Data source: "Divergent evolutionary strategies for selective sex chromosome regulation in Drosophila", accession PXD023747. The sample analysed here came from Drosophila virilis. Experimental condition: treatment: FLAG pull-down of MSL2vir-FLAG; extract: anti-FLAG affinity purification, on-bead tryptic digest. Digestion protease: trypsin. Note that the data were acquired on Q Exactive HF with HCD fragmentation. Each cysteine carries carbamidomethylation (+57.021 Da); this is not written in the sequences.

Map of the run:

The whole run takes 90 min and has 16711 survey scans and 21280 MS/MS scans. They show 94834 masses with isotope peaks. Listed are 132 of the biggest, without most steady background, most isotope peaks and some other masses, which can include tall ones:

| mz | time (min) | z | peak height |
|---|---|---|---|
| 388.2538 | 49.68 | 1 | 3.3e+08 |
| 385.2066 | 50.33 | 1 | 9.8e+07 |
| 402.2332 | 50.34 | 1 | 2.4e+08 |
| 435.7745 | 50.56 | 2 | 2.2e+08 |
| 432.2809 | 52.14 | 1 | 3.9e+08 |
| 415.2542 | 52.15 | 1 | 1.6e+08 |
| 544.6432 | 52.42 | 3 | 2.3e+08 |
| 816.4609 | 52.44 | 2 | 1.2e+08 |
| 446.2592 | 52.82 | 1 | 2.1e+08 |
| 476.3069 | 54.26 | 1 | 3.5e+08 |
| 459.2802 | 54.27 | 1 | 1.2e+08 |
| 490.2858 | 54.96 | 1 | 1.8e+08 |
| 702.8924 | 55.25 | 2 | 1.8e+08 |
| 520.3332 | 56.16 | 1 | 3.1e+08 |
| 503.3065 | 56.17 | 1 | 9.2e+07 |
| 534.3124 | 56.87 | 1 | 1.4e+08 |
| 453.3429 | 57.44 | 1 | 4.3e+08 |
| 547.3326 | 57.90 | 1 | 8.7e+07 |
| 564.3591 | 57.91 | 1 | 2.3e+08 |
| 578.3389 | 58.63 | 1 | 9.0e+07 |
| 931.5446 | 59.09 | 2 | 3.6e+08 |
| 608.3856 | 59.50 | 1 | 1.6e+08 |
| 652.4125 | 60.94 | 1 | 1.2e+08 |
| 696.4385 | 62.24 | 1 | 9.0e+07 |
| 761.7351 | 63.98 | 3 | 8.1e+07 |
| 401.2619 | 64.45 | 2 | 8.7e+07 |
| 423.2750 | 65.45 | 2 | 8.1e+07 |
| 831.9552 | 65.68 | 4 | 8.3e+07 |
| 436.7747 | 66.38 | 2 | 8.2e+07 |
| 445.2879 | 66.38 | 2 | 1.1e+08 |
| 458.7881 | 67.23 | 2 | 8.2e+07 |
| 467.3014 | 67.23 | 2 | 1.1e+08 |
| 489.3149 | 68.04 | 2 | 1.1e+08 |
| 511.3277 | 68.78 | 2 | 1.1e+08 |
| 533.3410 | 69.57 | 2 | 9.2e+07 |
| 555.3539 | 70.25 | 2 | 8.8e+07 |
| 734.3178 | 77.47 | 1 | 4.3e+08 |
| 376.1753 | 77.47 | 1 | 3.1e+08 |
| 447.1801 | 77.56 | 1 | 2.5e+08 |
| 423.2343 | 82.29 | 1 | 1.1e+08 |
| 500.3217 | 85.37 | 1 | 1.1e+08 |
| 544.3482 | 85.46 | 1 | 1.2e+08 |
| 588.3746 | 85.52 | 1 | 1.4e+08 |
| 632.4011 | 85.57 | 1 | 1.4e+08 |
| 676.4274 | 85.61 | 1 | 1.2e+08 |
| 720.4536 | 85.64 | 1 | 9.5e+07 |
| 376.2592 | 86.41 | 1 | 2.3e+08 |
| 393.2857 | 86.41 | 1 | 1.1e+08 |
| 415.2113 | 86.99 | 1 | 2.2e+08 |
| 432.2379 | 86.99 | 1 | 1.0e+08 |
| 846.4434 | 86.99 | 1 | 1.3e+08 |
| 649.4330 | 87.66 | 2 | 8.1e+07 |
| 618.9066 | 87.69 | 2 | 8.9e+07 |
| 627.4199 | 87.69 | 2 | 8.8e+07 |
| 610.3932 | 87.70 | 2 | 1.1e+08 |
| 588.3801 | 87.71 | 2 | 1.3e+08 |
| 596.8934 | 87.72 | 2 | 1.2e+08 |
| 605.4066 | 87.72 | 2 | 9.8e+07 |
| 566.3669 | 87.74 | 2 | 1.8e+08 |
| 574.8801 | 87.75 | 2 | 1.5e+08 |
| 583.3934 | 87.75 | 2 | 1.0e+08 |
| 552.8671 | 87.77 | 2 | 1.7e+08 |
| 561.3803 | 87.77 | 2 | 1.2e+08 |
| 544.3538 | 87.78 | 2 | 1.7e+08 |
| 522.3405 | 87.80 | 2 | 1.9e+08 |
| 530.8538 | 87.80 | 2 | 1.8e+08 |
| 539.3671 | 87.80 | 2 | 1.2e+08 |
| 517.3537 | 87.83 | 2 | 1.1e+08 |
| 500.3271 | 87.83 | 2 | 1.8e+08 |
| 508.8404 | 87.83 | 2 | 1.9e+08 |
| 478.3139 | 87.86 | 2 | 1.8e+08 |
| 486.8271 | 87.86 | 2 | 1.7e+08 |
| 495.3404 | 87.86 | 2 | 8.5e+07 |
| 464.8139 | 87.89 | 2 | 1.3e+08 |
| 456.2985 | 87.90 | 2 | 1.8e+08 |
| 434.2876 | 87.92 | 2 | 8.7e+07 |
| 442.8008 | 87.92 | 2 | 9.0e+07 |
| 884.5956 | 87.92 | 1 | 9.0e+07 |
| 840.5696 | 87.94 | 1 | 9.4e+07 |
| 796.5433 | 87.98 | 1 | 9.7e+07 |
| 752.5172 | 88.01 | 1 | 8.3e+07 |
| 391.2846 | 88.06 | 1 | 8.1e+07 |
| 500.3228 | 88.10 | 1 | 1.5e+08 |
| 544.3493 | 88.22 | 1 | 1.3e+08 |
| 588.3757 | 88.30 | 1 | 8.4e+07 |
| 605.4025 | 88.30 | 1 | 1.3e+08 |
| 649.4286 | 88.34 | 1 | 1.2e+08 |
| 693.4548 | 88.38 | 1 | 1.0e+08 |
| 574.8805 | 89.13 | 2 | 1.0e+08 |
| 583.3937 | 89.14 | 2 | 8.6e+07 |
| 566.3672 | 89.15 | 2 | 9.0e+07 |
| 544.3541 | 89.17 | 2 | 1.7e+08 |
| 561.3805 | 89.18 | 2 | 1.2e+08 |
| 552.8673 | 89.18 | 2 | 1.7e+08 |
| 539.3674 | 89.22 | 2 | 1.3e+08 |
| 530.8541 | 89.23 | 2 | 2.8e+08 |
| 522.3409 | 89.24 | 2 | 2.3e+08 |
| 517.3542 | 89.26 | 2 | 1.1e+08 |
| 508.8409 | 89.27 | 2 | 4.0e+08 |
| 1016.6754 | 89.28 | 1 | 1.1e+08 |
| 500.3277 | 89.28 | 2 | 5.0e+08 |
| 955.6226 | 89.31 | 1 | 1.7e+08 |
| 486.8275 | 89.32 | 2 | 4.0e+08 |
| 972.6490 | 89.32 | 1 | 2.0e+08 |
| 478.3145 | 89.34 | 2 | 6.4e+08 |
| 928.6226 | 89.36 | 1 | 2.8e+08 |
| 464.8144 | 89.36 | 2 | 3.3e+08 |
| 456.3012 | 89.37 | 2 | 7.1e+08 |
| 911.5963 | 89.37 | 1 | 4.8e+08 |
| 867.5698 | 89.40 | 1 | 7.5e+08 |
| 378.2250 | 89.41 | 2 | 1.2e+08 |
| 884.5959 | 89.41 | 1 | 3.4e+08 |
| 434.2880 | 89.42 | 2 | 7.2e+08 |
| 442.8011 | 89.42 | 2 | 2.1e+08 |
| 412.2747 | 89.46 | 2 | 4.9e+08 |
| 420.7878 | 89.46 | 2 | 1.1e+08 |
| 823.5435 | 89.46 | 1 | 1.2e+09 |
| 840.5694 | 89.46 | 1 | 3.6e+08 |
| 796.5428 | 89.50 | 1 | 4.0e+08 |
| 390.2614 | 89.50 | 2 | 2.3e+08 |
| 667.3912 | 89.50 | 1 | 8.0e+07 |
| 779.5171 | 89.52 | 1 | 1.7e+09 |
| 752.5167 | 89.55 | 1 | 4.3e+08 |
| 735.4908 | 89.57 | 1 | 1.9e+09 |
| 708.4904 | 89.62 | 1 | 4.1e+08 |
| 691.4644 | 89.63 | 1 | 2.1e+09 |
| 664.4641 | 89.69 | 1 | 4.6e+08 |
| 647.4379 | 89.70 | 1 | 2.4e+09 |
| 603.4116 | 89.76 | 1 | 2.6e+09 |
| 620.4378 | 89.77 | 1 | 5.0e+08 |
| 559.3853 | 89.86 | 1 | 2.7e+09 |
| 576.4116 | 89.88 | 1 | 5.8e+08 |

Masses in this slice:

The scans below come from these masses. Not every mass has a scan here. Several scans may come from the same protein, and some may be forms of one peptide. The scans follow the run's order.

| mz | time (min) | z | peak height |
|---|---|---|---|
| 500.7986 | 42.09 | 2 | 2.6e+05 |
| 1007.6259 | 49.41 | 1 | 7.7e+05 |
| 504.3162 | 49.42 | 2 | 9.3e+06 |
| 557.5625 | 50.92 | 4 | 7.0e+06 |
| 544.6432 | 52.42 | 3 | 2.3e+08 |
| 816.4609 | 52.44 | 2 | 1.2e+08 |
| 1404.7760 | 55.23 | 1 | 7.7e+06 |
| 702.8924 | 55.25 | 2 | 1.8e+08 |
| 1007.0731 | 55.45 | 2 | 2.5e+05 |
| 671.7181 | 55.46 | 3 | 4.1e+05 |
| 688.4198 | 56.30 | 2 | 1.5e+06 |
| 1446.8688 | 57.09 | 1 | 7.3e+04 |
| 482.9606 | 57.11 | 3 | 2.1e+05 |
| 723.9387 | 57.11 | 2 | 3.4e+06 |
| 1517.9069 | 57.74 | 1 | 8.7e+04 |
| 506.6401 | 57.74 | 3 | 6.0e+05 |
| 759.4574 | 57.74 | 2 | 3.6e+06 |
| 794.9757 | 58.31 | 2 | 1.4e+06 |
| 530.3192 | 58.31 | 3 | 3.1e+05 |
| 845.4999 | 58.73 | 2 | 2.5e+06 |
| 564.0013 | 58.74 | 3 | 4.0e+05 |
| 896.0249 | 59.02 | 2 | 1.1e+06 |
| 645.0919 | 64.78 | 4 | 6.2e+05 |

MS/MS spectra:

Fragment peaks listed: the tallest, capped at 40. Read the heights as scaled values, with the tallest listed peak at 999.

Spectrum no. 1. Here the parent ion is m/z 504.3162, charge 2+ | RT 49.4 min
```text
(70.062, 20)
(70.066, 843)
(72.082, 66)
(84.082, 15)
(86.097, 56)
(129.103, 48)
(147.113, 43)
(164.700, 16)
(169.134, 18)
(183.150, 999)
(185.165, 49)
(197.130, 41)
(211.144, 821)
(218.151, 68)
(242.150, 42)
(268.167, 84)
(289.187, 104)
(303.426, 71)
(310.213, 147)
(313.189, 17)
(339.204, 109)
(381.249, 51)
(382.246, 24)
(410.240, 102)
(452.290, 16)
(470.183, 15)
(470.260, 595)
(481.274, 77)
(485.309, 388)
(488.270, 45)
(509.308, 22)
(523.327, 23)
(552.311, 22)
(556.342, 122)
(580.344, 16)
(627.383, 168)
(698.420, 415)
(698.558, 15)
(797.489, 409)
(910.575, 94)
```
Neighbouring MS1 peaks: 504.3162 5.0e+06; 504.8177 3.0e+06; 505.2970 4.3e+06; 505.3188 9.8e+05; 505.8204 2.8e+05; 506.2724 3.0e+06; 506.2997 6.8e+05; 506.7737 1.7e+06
Top candidate: PLVAAAPVAAK
How sure: 99%
Next best: n/a
Source protein: Msl-2, isoform A (Dvir\msl-2, B4LSG7)
Peaks accounted for:
m/z 147.11: y1 +K
m/z 218.15: y2 +A
m/z 289.19: y3 +A
m/z 485.31: y5 +PV
m/z 556.34: y6 +A
m/z 627.38: y7 +A
m/z 698.42: y8 +A
m/z 797.49: y9 +V
m/z 910.58: y10 +L
m/z 211.14: b2 +PL
m/z 310.21: b3 +V
m/z 381.25: b4 +A
m/z 452.29: b5 +A
m/z 523.33: b6 +A
m/z 129.10: y1-18
m/z 183.15: a2
m/z 169.13: internal PV-28
m/z 197.13: internal PV
m/z 242.15: internal VAA
m/z 268.17: internal APV
m/z 313.19: internal VAAA
m/z 339.20: internal AAPV
m/z 70.07: Imm-P
m/z 72.08: Imm-V
m/z 84.08: Imm-K-17
m/z 86.10: Imm-L/I

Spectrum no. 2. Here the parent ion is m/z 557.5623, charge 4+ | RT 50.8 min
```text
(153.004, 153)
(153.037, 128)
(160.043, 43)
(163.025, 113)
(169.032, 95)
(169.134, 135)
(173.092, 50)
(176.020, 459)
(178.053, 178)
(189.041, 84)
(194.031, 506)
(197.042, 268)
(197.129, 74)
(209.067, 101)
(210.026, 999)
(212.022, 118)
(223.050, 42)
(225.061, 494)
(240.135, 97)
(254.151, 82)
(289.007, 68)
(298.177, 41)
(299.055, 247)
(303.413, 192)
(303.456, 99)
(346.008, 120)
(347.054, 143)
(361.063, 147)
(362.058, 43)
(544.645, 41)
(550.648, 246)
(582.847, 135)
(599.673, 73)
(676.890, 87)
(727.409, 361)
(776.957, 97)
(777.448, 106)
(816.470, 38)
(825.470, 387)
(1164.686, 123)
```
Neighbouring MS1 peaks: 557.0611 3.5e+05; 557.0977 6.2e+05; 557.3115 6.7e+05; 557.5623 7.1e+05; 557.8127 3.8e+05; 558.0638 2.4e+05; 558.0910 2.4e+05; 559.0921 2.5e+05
Top candidate: ATVSAFPVTSTPVKARGPPASGK isolated at M+1
How sure: 90%
Next best: n/a
Source protein: Msl-2, isoform A (Dvir\msl-2, B4LSG7)
Peaks accounted for:
m/z 1164.69: y12
m/z 582.85: y12^2
m/z 676.89: y14^2 +ST
m/z 727.41: y15^2 +T
m/z 825.47: y17^2 +PV
m/z 550.65: y17^3
m/z 599.67: y18^3 +F
m/z 173.09: b2 +AT
m/z 816.47: y17-18^2
m/z 254.15: b3-18
m/z 298.18: internal PVT

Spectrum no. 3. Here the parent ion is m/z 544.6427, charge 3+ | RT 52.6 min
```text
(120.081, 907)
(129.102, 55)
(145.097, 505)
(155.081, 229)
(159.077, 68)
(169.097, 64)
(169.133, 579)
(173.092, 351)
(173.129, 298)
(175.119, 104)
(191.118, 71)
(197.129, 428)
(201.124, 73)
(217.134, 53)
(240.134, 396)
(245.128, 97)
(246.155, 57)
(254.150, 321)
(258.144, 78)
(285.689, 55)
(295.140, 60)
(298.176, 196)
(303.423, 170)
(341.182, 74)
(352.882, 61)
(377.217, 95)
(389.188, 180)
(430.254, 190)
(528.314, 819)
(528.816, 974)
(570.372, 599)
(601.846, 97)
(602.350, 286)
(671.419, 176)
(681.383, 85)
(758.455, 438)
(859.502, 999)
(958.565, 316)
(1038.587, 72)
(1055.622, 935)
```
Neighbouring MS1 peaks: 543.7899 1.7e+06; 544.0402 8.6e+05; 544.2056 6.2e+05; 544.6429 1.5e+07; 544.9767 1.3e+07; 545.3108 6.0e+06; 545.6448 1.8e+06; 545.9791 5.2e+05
Top candidate: ATVSAFPVTSTPVKAR
How sure: 99%
Next best: n/a
Source protein: Msl-2, isoform A (Dvir\msl-2, B4LSG7)
Peaks accounted for:
m/z 175.12: y1 +R
m/z 246.16: y2 +A
m/z 570.37: y5 +PVK
m/z 285.69: y5^2
m/z 671.42: y6 +T
m/z 758.46: y7 +S
m/z 859.50: y8 +T
m/z 430.25: y8^2
m/z 958.57: y9 +V
m/z 1055.62: y10 +P
m/z 528.31: y10^2
m/z 601.85: y11^2 +F
m/z 173.09: b2 +AT
m/z 1038.59: y10-17
m/z 155.08: b2-18
m/z 254.15: b3-18
m/z 341.18: b4-18
m/z 145.10: a2
m/z 159.08: internal SA
m/z 169.13: internal PV-28
m/z 173.13: internal TV-28
m/z 197.13: internal PV
m/z 201.12: internal TV
m/z 217.13: internal FP-28
m/z 240.13: internal VSA-18
m/z 245.13: internal FP
m/z 258.14: internal VSA
m/z 298.18: internal PVT
m/z 120.08: Imm-F
m/z 528.82: y10^2 isotope

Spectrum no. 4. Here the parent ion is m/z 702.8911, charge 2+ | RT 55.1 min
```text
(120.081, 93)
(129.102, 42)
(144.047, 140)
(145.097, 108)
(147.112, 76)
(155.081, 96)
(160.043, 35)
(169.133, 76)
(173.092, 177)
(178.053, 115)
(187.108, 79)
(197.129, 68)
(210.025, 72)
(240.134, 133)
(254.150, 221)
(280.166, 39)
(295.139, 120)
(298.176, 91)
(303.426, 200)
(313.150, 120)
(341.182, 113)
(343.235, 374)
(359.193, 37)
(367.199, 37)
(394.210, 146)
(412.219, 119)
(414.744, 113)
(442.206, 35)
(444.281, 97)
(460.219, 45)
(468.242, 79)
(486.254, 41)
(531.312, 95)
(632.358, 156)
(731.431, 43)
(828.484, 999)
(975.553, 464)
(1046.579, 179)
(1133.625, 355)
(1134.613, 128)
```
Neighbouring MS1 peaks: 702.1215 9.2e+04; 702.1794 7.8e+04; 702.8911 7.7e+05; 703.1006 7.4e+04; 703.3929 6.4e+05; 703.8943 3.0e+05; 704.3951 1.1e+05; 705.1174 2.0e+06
Compared with scan 3, this peptide measures about 227.14 Da lighter. Shared peaks include scan 3's b2. Moved by the same mass: that scan's y5 to 343.24 (y3 here), y6 to 444.28 (y4 here), y7 to 531.31 (y5 here), y8 to 632.36 (y6 here), y9 to 731.43 (y7 here).
Top candidate: ATVSAFPVTSTPVK
How sure: 99%
Next best: n/a
Source protein: Msl-2, isoform A (Dvir\msl-2, B4LSG7)
Peaks accounted for:
m/z 147.11: y1 +K
m/z 343.24: y3 +PV
m/z 444.28: y4 +T
m/z 531.31: y5 +S
m/z 632.36: y6 +T
m/z 731.43: y7 +V
m/z 828.48: y8 +P
m/z 414.74: y8^2
m/z 975.55: y9 +F
m/z 1046.58: y10 +A
m/z 1133.63: y11 +S
m/z 173.09: b2 +AT
m/z 359.19: b4 +VS
m/z 129.10: y1-18
m/z 155.08: b2-18
m/z 254.15: b3-18
m/z 341.18: b4-18
m/z 412.22: b5-18
m/z 145.10: a2
m/z 169.13: internal PV-28
m/z 187.11: internal VS
m/z 197.13: internal PV
m/z 280.17: internal PVT-18
m/z 298.18: internal PVT
m/z 486.25: internal PVTST
m/z 120.08: Imm-F

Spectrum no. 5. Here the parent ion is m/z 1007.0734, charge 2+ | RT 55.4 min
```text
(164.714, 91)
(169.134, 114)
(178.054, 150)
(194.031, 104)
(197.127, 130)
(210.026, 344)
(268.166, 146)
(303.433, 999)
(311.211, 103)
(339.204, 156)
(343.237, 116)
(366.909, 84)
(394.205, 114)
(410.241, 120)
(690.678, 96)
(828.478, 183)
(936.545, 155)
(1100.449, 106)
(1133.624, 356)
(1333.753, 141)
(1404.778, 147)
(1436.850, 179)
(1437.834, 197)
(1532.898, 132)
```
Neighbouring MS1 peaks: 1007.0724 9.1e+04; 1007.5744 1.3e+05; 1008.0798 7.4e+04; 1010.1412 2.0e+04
Relative to scan 4, the neutral mass is about 608.36 Da heavier. Recurring here: that scan's y3, y8 and y11.
Top candidate: AAPVAAKATVSAFPVTSTPVK
How sure: 90%
Next best: n/a
Source protein: Msl-2, isoform A (Dvir\msl-2, B4LSG7)
Peaks accounted for:
m/z 343.24: y3 +PVK
m/z 828.48: y8
m/z 1133.62: y11 +SAF
m/z 1333.75: y13 +TV
m/z 1404.78: y14 +A
m/z 1532.90: y15 +K
m/z 339.20: b4
m/z 410.24: b5 +A
m/z 311.21: a4
m/z 268.17: internal APV

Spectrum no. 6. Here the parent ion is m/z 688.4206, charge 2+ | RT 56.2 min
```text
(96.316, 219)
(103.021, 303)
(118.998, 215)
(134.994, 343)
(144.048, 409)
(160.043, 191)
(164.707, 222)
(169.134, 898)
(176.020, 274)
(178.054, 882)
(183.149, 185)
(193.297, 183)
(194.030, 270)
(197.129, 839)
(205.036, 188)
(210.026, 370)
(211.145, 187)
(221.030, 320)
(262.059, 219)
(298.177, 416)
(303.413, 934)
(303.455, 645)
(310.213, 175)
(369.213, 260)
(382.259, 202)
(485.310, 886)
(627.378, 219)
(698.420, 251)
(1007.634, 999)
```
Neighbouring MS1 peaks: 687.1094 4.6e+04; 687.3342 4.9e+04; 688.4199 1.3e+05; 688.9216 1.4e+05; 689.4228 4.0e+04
Against scan 1, this peptide measures about 368.21 Da heavier. Shared peaks include that scan's y5, y7 and y8.
Top candidate: PVTAPLVAAAPVAAK
How sure: 90%
Next best: n/a
Source protein: Msl-2, isoform A (Dvir\msl-2, B4LSG7)
Peaks accounted for:
m/z 485.31: y5
m/z 627.38: y7 +AA
m/z 698.42: y8 +A
m/z 1007.63: y11 +PLV
m/z 197.13: b2 +PV
m/z 298.18: b3 +T
m/z 369.21: b4 +A
m/z 169.13: a2
m/z 183.15: internal PL-28
m/z 211.15: internal PL
m/z 310.21: internal PLV

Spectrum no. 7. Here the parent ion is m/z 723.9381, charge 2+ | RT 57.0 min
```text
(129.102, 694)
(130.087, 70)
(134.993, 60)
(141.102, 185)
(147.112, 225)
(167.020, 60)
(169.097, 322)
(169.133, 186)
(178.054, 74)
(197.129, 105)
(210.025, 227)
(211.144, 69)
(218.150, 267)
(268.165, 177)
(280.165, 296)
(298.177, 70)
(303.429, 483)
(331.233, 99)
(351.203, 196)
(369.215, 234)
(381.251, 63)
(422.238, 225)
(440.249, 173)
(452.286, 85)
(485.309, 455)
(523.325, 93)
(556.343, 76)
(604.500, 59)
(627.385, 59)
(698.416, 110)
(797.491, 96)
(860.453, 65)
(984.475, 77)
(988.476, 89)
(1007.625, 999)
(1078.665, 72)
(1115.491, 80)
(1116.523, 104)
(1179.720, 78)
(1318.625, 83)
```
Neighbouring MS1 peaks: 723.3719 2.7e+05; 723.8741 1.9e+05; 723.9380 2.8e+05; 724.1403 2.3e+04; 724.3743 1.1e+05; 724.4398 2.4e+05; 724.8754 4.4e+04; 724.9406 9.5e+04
Compared with scan 6, this peptide measures about 71.03 Da heavier. Shared peaks include that scan's y5, y7, y8 and y11. Shifted by that mass: that scan's b2 to 268.17 (b3 here), b3 to 369.22 (b4 here), b4 to 440.25 (b5 here).
Top candidate: APVTAPLVAAAPVAAK
How sure: 99%
Next best: n/a
Source protein: Msl-2, isoform A (Dvir\msl-2, B4LSG7)
Peaks accounted for:
m/z 147.11: y1 +K
m/z 218.15: y2 +A
m/z 485.31: y5 +PVA
m/z 556.34: y6 +A
m/z 627.39: y7 +A
m/z 698.42: y8 +A
m/z 797.49: y9 +V
m/z 1007.63: y11 +PL
m/z 1078.67: y12 +A
m/z 1179.72: y13 +T
m/z 169.10: b2 +AP
m/z 268.17: b3 +V
m/z 369.22: b4 +T
m/z 440.25: b5 +A
m/z 129.10: y1-18
m/z 130.09: y1-17
m/z 351.20: b4-18
m/z 422.24: b5-18
m/z 141.10: a2
m/z 169.13: internal PV-28
m/z 197.13: internal PV
m/z 211.14: internal PL
m/z 280.17: internal PVT-18
m/z 298.18: internal PVT
m/z 381.25: internal APLV
m/z 452.29: internal PLVAA
m/z 523.33: internal PLVAAA

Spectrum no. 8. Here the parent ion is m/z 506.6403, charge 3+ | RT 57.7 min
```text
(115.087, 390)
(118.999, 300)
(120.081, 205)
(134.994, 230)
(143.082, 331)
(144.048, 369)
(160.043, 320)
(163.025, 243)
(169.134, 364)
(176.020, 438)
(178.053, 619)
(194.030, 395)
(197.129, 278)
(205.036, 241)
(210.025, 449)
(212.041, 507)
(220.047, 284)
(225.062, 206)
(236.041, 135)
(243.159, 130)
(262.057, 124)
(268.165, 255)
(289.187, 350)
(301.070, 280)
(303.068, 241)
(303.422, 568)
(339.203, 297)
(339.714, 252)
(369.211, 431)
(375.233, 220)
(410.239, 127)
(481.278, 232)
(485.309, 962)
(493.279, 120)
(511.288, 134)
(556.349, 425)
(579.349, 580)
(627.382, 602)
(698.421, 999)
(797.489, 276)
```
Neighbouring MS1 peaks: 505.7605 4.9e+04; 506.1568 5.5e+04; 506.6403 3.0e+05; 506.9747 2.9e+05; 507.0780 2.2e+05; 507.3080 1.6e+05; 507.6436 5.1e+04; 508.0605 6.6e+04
Against scan 7, the neutral mass is about 71.04 Da heavier. The peaks in common include scan 7's y5, y6, y7, y8 and y9. Moved by the same mass: that scan's b3 to 339.20 (b4 here), b5 to 511.29 (b6 here), y2 to 289.19 (y3 here).
Top candidate: AAPVTAPLVAAAPVAAK
How sure: 99%
Next best: n/a
Source protein: Msl-2, isoform A (Dvir\msl-2, B4LSG7)
Peaks accounted for:
m/z 289.19: y3 +AAK
m/z 485.31: y5 +PV
m/z 243.16: y5^2
m/z 556.35: y6 +A
m/z 627.38: y7 +A
m/z 698.42: y8 +A
m/z 797.49: y9 +V
m/z 143.08: b2 +AA
m/z 339.20: b4 +PV
m/z 511.29: b6 +TA
m/z 493.28: b6-18
m/z 115.09: a2
m/z 268.17: internal APV
m/z 369.21: internal APVT
m/z 579.35: internal PVTAPL

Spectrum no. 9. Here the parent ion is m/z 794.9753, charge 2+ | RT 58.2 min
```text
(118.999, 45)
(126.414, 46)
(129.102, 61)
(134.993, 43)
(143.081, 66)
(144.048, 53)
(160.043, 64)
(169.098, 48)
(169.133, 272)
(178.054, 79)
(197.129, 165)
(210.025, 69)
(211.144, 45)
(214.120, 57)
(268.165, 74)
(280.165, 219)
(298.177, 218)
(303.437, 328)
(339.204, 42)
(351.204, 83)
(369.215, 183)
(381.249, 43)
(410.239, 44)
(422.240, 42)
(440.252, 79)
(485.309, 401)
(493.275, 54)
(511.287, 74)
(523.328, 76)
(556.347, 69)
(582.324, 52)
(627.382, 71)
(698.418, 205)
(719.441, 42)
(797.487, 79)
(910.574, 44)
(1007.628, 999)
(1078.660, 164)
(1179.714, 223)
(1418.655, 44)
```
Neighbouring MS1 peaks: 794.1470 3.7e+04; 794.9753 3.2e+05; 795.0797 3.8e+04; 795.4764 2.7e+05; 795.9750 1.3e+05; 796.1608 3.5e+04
Relative to scan 8, this peptide measures about 71.04 Da heavier. Shared peaks include scan 8's b2, y5, y6, y7, y8 and y9. Moved by the same mass: that scan's b4 to 410.24 (b5 here), b6 to 582.32 (b7 here).
Top candidate: AAAPVTAPLVAAAPVAAK
How sure: 99%
Next best: n/a
Source protein: Msl-2, isoform A (Dvir\msl-2, B4LSG7)
Peaks accounted for:
m/z 485.31: y5
m/z 556.35: y6 +A
m/z 627.38: y7 +A
m/z 698.42: y8 +A
m/z 797.49: y9 +V
m/z 910.57: y10 +L
m/z 1007.63: y11 +P
m/z 1078.66: y12 +A
m/z 1179.71: y13 +T
m/z 143.08: b2 +AA
m/z 214.12: b3 +A
m/z 410.24: b5 +PV
m/z 511.29: b6 +T
m/z 582.32: b7 +A
m/z 129.10: y1-18
m/z 493.28: b6-18
m/z 169.10: internal AP
m/z 169.13: internal PV-28
m/z 197.13: internal PV
m/z 211.14: internal PL
m/z 268.17: internal APV
m/z 280.17: internal PVT-18
m/z 298.18: internal PVT
m/z 339.20: internal AAPV
m/z 369.22: internal APVT
m/z 381.25: internal APLV
m/z 523.33: internal PLVAAA

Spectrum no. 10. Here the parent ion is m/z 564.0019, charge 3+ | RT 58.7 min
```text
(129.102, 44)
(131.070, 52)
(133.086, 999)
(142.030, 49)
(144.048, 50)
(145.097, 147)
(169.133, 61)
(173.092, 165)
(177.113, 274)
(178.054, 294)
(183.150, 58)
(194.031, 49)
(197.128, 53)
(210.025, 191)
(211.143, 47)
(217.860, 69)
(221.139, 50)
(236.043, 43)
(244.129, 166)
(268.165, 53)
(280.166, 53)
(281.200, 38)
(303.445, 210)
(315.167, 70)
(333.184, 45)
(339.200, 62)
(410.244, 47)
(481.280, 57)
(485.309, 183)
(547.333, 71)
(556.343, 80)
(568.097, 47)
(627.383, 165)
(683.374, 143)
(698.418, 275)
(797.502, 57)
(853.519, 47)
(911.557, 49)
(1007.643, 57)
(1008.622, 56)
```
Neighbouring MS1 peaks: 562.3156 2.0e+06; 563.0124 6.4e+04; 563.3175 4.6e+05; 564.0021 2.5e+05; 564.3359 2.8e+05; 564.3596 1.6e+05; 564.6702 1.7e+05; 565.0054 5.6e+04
Compared with scan 9, this peptide measures about 101.05 Da heavier. The peaks in common include that scan's y5, y6, y7 and y8. Shifted by that mass: that scan's b2 to 244.13 (b3 here), b3 to 315.17 (b4 here), b7 to 683.37 (b8 here).
Top candidate: TAAAPVTAPLVAAAPVAAK
How sure: 99%
Next best: n/a
Source protein: Msl-2, isoform A (Dvir\msl-2, B4LSG7)
Peaks accounted for:
m/z 145.10: y3^2 +AAK
m/z 485.31: y5 +PV
m/z 556.34: y6 +A
m/z 627.38: y7 +A
m/z 698.42: y8 +A
m/z 173.09: b2 +TA
m/z 244.13: b3 +A
m/z 315.17: b4 +A
m/z 683.37: b8
m/z 129.10: y1-18
m/z 268.17: internal APV
m/z 339.20: internal AAPV

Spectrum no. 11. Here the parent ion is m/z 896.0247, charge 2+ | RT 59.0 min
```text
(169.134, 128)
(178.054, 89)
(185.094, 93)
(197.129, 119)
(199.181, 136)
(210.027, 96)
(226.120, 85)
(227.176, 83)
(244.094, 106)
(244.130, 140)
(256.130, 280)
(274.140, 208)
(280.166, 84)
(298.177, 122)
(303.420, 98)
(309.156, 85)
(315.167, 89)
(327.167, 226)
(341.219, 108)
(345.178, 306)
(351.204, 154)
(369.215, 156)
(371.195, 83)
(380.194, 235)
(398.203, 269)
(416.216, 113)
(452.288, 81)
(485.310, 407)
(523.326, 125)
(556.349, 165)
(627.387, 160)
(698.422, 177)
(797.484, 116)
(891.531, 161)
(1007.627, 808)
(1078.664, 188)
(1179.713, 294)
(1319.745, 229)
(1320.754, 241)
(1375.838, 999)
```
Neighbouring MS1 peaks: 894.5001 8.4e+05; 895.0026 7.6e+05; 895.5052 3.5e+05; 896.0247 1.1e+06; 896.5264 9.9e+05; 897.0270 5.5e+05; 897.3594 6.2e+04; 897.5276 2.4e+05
Against scan 10, this peptide measures about 101.05 Da heavier. Recurring here: that scan's y5, y6, y7 and y8. Moved by the same mass: scan 10's b2 to 274.14 (b3 here), b3 to 345.18 (b4 here), b4 to 416.22 (b5 here).
Top candidate: TTAAAPVTAPLVAAAPVAAK
How sure: 99%
Next best: n/a
Source protein: Msl-2, isoform A (Dvir\msl-2, B4LSG7)
Peaks accounted for:
m/z 485.31: y5
m/z 556.35: y6 +A
m/z 627.39: y7 +A
m/z 698.42: y8 +A
m/z 797.48: y9 +V
m/z 1007.63: y11 +PL
m/z 1078.66: y12 +A
m/z 1179.71: y13 +T
m/z 1375.84: y15 +PV
m/z 274.14: b3 +TTA
m/z 345.18: b4 +A
m/z 416.22: b5 +A
m/z 185.09: b2-18
m/z 256.13: b3-18
m/z 327.17: b4-18
m/z 398.20: b5-18
m/z 169.13: internal PV-28
m/z 197.13: internal PV
m/z 226.12: internal TAA-18
m/z 244.13: internal TAA
m/z 280.17: internal PVT-18
m/z 298.18: internal PVT
m/z 315.17: internal TAAA
m/z 369.22: internal APVT
m/z 452.29: internal PLVAA
m/z 523.33: internal PLVAAA

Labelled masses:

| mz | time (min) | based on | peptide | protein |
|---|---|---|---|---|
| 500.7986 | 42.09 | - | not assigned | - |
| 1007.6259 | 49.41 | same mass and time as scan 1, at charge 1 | PLVAAAPVAAK | Dvir\msl-2 |
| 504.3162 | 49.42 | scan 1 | PLVAAAPVAAK | Dvir\msl-2 |
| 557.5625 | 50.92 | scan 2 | ATVSAFPVTSTPVKARGPPASGK isolated at M+1 | Dvir\msl-2 |
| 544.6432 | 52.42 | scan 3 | ATVSAFPVTSTPVKAR | Dvir\msl-2 |
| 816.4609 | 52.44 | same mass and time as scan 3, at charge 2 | ATVSAFPVTSTPVKAR | Dvir\msl-2 |
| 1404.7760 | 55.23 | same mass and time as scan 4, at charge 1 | ATVSAFPVTSTPVK | Dvir\msl-2 |
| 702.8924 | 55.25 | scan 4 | ATVSAFPVTSTPVK | Dvir\msl-2 |
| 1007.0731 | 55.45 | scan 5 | AAPVAAKATVSAFPVTSTPVK | Dvir\msl-2 |
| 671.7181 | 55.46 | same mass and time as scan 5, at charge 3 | AAPVAAKATVSAFPVTSTPVK | Dvir\msl-2 |
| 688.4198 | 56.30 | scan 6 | PVTAPLVAAAPVAAK | Dvir\msl-2 |
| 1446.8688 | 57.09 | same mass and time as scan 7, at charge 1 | APVTAPLVAAAPVAAK | Dvir\msl-2 |
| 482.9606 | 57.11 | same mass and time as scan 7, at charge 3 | APVTAPLVAAAPVAAK | Dvir\msl-2 |
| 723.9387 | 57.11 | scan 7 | APVTAPLVAAAPVAAK | Dvir\msl-2 |
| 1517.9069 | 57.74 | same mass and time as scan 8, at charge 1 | AAPVTAPLVAAAPVAAK | Dvir\msl-2 |
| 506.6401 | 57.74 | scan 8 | AAPVTAPLVAAAPVAAK | Dvir\msl-2 |
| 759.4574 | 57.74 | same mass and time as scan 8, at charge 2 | AAPVTAPLVAAAPVAAK | Dvir\msl-2 |
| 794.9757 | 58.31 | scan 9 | AAAPVTAPLVAAAPVAAK | Dvir\msl-2 |
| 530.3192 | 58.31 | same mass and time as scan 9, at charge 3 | AAAPVTAPLVAAAPVAAK | Dvir\msl-2 |
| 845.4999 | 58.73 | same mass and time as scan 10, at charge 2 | TAAAPVTAPLVAAAPVAAK | Dvir\msl-2 |
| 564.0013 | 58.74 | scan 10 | TAAAPVTAPLVAAAPVAAK | Dvir\msl-2 |
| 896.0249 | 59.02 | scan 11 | TTAAAPVTAPLVAAAPVAAK | Dvir\msl-2 |
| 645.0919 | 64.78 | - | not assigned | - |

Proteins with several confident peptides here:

- Scans 1, 2, 3, 4, 5, 6, 7, 8, 9, 10 and 11: 11 peptides of Msl-2, isoform A (Dvir\msl-2, B4LSG7). These scans cover residues 466-508 of its 812 residues.